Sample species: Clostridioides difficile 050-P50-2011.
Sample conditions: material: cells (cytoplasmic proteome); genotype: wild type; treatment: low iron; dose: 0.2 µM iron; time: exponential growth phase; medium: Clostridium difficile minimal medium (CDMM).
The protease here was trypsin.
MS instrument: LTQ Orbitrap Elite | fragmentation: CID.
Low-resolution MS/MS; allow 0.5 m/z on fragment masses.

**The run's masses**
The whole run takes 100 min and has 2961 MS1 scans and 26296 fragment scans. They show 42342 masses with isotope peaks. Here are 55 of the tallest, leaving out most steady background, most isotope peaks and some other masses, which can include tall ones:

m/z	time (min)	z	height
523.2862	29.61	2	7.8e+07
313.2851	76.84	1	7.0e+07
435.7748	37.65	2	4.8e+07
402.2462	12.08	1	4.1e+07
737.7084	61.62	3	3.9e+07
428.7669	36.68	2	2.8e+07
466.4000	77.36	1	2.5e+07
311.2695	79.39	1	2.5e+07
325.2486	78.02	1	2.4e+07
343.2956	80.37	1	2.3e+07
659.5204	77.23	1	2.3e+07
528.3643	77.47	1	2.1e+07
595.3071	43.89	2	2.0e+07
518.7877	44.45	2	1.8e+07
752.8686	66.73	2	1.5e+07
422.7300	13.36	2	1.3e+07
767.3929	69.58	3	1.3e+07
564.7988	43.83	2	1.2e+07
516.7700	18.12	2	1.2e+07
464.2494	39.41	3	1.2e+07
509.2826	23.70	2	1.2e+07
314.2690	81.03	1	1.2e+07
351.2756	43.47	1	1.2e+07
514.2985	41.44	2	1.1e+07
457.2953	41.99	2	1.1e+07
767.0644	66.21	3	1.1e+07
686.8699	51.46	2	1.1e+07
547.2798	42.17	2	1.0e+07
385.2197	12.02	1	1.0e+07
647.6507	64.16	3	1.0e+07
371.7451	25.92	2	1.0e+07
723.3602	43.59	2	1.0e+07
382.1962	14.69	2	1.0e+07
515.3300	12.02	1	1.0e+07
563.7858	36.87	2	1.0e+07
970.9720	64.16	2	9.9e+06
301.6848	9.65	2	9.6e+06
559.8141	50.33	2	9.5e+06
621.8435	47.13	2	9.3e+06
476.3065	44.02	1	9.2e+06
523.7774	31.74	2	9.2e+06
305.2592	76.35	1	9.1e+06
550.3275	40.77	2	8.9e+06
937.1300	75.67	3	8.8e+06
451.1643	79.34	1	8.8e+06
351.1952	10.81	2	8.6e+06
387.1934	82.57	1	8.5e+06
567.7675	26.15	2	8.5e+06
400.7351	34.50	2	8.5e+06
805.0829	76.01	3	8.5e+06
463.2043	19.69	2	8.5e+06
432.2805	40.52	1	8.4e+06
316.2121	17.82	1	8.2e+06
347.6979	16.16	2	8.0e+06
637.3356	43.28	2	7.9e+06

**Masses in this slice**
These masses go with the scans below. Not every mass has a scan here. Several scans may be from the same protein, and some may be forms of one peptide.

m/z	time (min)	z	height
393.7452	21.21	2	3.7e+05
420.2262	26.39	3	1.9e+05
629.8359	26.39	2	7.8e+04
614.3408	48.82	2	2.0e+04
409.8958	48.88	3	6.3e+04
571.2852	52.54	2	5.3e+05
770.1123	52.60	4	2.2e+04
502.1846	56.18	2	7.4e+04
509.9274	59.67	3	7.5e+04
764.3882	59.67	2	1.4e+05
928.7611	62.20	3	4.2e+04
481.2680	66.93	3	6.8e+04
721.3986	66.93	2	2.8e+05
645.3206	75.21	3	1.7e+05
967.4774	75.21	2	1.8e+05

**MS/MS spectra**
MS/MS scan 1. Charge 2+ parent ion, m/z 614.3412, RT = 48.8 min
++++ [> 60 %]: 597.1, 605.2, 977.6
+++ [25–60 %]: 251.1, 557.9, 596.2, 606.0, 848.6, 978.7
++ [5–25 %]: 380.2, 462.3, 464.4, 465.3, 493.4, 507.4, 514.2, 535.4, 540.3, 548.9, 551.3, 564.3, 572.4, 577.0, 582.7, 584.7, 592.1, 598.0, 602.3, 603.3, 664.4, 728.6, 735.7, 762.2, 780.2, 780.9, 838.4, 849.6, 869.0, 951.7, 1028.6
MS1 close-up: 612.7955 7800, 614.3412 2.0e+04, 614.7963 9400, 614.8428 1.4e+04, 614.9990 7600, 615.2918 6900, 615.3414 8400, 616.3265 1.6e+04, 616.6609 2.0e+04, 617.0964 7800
Peptide call: LHELAAEGFIK
Reliability: high
Protein: D-proline reductase (Dithiol) protein PrdB (prdB, A0A9P4D9P8)
Ion assignments:
464.4 → y4
664.4 → y6
735.7 → y7
848.6 → y8
977.6 → y9
557.9 → y10^2
251.1 → b2
380.2 → b3
493.4 → b4
564.3 → b5
548.9 → y10-18^2
605.2 → precursor-18^2
849.6 → y8 13C
978.7 → y9 13C

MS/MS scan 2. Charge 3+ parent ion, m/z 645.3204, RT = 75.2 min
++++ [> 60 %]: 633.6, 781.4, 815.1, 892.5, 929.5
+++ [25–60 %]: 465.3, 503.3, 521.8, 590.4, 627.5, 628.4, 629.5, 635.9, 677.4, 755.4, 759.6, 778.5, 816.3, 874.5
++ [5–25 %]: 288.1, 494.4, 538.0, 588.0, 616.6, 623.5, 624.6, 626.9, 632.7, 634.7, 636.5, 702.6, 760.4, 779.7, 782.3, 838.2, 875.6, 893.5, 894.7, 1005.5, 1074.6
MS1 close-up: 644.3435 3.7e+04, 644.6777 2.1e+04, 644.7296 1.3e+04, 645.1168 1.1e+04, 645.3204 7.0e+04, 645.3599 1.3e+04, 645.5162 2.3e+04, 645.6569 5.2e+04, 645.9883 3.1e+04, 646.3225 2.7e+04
Peptide call: TWDEVANIINTSSGGELK
Reliability: high
Protein: Zinc metalloprotease (CD630_21290, Q185R9)
Ion assignments:
503.3 → y5
590.4 → y6
677.4 → y7
778.5 → y8
892.5 → y9
1005.5 → y10
288.1 → b2
929.5 → b8
521.8 → b9^2
629.5 → b11^2
838.2 → b16^2
894.7 → b17^2
494.4 → y10-18^2
893.5 → y9 13C

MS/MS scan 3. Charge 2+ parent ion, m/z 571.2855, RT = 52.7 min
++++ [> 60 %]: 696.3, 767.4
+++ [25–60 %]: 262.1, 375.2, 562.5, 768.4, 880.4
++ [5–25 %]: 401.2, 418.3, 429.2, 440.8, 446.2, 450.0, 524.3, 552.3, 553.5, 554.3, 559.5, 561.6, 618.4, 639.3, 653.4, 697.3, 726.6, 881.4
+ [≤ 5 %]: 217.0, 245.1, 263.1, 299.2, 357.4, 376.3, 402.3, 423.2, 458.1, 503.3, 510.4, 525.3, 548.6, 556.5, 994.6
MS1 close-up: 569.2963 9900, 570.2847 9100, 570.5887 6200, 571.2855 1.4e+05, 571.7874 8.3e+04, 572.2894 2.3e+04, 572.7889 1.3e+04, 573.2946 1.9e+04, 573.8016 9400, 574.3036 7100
Peptide call: FNLAGDTTFR
Reliability: high
Protein: D-proline reductase (Dithiol) protein PrdB (prdB, A0A9P4D9P8)
Ion assignments:
423.2 → y3
524.3 → y4
639.3 → y5
696.3 → y6
767.4 → y7
880.4 → y8
440.8 → y8^2
994.6 → y9
262.1 → b2
375.2 → b3
446.2 → b4
503.3 → b5
618.4 → b6
245.1 → b2-17
429.2 → b4-17
418.3 → a4
562.5 → precursor-18^2
376.3 → b3 13C
525.3 → y4 13C
697.3 → y6 13C
768.4 → y7 13C
881.4 → y8 13C

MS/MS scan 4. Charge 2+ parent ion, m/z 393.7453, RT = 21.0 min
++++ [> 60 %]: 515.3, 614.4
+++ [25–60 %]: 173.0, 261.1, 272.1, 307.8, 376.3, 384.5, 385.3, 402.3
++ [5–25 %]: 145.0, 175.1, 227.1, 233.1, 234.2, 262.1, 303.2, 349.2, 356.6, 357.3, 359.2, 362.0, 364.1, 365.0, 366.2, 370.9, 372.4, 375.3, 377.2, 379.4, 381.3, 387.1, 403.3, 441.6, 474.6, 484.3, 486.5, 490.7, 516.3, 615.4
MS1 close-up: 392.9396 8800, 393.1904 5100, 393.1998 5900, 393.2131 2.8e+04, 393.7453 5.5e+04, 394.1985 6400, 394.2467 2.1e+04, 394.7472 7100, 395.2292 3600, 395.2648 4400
Peptide call: TAVIVQR
Reliability: high
Protein: D-proline reductase (Dithiol) protein PrdB (prdB, A0A9P4D9P8)
Ion assignments:
175.1 → y1
303.2 → y2
402.3 → y3
515.3 → y4
614.4 → y5
307.8 → y5^2
173.0 → b2
272.1 → b3
484.3 → b5
145.0 → a2
357.3 → a4
384.5 → precursor-18^2
516.3 → y4 13C
615.4 → y5 13C

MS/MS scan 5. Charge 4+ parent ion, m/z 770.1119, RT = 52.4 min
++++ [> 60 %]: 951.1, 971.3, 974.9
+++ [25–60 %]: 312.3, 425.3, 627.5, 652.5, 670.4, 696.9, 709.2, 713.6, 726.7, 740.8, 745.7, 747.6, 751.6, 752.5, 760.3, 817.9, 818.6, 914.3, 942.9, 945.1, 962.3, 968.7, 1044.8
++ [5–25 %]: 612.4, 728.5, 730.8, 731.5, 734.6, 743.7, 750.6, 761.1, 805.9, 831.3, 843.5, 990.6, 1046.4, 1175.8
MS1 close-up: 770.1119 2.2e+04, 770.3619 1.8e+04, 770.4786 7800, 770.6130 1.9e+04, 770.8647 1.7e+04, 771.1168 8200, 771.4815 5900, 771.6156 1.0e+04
Peptide call: GVAPM(ox)HYAFM(ox)GGGGNQHVFTEETGPAIAAK
Reliability: fairly high
Protein: D-proline reductase (Dithiol) protein PrdB (prdB, A0A9P4D9P8)
Ion assignments:
627.5 → y7
728.5 → y8
914.3 → y18^2
942.9 → y19^2
971.3 → y20^2
1044.8 → y21^2
696.9 → y21^3
745.7 → y22^3
951.1 → y27^3
974.9 → y28^3
843.5 → b8
990.6 → b9
1046.4 → b20^2
1175.8 → b22^2
731.5 → b15-18^2

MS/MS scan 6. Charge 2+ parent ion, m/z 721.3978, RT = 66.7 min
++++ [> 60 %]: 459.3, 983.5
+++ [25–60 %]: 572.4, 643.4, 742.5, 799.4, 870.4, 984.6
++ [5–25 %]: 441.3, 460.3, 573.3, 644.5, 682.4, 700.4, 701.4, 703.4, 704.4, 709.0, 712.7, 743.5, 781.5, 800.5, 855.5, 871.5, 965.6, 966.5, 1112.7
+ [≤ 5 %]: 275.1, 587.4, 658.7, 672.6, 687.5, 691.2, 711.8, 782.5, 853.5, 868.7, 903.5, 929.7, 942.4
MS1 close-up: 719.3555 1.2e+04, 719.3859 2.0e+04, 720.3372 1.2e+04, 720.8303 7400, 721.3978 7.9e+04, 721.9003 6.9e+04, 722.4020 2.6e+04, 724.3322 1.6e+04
Peptide call: DTLEQLVAIPSAGK
Reliability: high
Protein: D-proline reductase (Dithiol) protein PrdB (prdB, A0A9P4D9P8)
Ion assignments:
275.1 → y3
572.4 → y6
643.4 → y7
742.5 → y8
855.5 → y9
1112.7 → y11
587.4 → b5
700.4 → b6
799.4 → b7
870.4 → b8
682.4 → b6-18
781.5 → b7-18
853.5 → b8-17
459.3 → y5 or b4
965.6 → y10-18 or b9-18
983.5 → y10 or b9
573.3 → y6 13C
644.5 → y7 13C
701.4 → b6 13C
743.5 → y8 13C
800.5 → b7 13C
871.5 → b8 13C

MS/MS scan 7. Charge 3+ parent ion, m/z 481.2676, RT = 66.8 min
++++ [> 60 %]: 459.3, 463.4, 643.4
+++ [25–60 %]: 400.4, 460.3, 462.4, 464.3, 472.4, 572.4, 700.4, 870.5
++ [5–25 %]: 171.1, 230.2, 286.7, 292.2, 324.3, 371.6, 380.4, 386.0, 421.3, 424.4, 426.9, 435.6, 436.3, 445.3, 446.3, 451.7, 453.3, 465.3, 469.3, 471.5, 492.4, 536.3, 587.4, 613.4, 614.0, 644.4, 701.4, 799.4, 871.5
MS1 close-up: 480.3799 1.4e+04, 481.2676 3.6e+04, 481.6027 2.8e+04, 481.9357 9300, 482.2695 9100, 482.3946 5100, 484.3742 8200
The same neutral mass as scan 6, in a different charge state and at about the same time. Shared peaks include scan 6's b5, b6, b7, b8, y6 and y7.
Peptide call: DTLEQLVAIPSAGK
Reliability: high
Protein: D-proline reductase (Dithiol) protein PrdB (prdB, A0A9P4D9P8)
Ion assignments:
572.4 → y6
286.7 → y6^2
643.4 → y7
613.4 → y12^2
587.4 → b5
700.4 → b6
799.4 → b7
400.4 → b7^2
870.5 → b8
435.6 → b8^2
426.9 → b8-18^2
230.2 → y5^2 or b4^2
459.3 → y5 or b4
644.4 → y7 13C
701.4 → b6 13C
871.5 → b8 13C

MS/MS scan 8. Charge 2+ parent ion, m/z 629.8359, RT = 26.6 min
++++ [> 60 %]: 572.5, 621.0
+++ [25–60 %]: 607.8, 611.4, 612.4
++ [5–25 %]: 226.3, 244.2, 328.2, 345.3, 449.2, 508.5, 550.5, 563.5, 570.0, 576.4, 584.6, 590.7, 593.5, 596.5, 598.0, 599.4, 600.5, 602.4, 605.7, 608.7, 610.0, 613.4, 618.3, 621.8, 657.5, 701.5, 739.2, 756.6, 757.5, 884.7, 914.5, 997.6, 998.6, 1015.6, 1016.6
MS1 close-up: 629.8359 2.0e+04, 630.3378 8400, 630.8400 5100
Peptide call: DGSDKVVNVTPK
Reliability: high
Protein: Zinc metalloprotease (CD630_21290, Q185R9)
Ion assignments:
244.2 → y2
345.3 → y3
657.5 → y6
756.6 → y7
884.7 → y8
572.5 → y11^2
602.4 → b6
701.5 → b7
914.5 → b9
1015.6 → b10
508.5 → b10^2
226.3 → y2-18
328.2 → y3-17
563.5 → y11-18^2
997.6 → b10-18
998.6 → b10-17
621.0 → precursor-18^2
757.5 → y7 13C
1016.6 → b10 13C

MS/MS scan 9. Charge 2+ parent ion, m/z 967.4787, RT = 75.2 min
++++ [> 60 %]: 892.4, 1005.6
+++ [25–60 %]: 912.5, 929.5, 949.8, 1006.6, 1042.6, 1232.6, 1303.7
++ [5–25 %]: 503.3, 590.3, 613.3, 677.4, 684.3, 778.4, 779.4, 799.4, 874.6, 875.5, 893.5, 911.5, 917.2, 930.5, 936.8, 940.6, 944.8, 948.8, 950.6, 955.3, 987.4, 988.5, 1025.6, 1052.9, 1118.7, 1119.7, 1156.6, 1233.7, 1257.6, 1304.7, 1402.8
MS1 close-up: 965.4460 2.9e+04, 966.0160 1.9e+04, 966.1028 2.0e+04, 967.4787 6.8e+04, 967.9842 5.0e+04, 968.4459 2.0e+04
Same neutral mass as scan 2, in a different charge state and at about the same time. Recurring here: that scan's b8, y5, y6, y7, y8, y9 and y10.
Peptide call: TWDEVANIINTSSGGELK
Reliability: high
Protein: Zinc metalloprotease (CD630_21290, Q185R9)
Ion assignments:
503.3 → y5
590.3 → y6
677.4 → y7
778.4 → y8
892.4 → y9
1005.6 → y10
1118.7 → y11
1232.6 → y12
1303.7 → y13
1402.8 → y14
917.2 → y17^2
929.5 → b8
1042.6 → b9
1156.6 → b10
1257.6 → b11
988.5 → y10-17
613.3 → b5-18
684.3 → b6-18
799.4 → b7-17
911.5 → b8-18
912.5 → b8-17
1025.6 → b9-17
779.4 → y8 13C
893.5 → y9 13C
930.5 → b8 13C
1006.6 → y10 13C
1119.7 → y11 13C
1233.7 → y12 13C
1304.7 → y13 13C

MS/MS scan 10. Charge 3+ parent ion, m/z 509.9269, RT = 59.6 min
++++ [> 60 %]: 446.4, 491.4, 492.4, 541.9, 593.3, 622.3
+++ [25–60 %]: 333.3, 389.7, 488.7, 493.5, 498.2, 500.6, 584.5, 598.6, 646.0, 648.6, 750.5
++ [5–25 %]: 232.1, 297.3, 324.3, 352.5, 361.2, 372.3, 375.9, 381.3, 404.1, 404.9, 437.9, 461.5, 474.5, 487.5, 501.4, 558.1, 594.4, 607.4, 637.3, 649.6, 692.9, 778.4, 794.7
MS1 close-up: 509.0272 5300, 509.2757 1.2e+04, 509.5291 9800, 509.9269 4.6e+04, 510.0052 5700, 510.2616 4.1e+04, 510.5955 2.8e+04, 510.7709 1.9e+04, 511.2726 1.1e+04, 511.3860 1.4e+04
Peptide call: QM(ox)LTFLGQM(ox)ITGR
Reliability: high
Protein: Zinc metalloprotease (CD630_21290, Q185R9)
Ion assignments:
232.1 → y2
333.3 → y3
593.3 → y5
297.3 → y5^2
778.4 → y7
389.7 → y7^2
637.3 → b5
750.5 → b6
375.9 → b6^2
541.9 → b9^2
598.6 → b10^2
361.2 → a3 or y6^2
446.4 → y4 or y8^2
594.4 → y5 13C

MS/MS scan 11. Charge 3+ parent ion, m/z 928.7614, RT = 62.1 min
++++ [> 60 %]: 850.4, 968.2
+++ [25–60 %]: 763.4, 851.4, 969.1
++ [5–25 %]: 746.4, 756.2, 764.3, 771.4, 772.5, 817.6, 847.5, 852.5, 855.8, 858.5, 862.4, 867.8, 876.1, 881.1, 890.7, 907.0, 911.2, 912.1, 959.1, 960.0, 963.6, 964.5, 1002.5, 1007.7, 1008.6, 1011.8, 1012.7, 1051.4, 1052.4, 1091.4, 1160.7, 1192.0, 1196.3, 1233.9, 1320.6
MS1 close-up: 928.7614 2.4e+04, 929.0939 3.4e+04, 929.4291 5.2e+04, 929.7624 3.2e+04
Peptide call: ALPIGGYVSM(ox)EGEDEEQISPNSFGNK
Reliability: fairly high
Protein: Zinc metalloprotease (CD630_21290, Q185R9)
Ion assignments:
763.4 → y7
850.4 → y8
963.6 → y9
1091.4 → y10
1007.7 → y18^2
771.4 → b8
858.5 → b9
1320.6 → b13
847.5 → b16^2
968.2 → b18^2
1011.8 → b19^2
1160.7 → b22^2
746.4 → y7-17
959.1 → b18-18^2
1002.5 → b19-18^2
764.3 → y7 13C
772.5 → b8 13C
851.4 → y8 13C

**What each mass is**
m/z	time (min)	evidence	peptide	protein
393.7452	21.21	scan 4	TAVIVQR	prdB
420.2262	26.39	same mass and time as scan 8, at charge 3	DGSDKVVNVTPK	Zinc metalloprotease (Q185R9)
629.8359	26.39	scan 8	DGSDKVVNVTPK	Zinc metalloprotease (Q185R9)
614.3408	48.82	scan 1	LHELAAEGFIK	prdB
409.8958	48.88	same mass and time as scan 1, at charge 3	LHELAAEGFIK	prdB
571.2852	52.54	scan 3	FNLAGDTTFR	prdB
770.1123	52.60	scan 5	GVAPM(ox)HYAFM(ox)GGGGNQHVFTEETGPAIAAK	prdB
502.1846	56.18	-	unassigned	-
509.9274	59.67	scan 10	QM(ox)LTFLGQM(ox)ITGR	Zinc metalloprotease (Q185R9)
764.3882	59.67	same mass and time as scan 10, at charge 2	QM(ox)LTFLGQM(ox)ITGR	Zinc metalloprotease (Q185R9)
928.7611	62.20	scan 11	ALPIGGYVSM(ox)EGEDEEQISPNSFGNK	Zinc metalloprotease (Q185R9)
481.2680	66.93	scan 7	DTLEQLVAIPSAGK	prdB
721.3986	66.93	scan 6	DTLEQLVAIPSAGK	prdB
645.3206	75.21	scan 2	TWDEVANIINTSSGGELK	Zinc metalloprotease (Q185R9)
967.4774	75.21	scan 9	TWDEVANIINTSSGGELK	Zinc metalloprotease (Q185R9)

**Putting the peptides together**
- Scans 1, 3, 4, 5, 6 and 7: 5 peptides of D-proline reductase (Dithiol) protein PrdB (prdB, A0A9P4D9P8). These scans cover residues 51-60, 96-136, 157-163 and 216-229 of its 241 residues.
- Scans 2, 8, 9, 10 and 11: 4 peptides of Zinc metalloprotease (CD630_21290, Q185R9). These scans cover residues 56-81, 149-166, 172-183 and 218-230 of its 334 residues.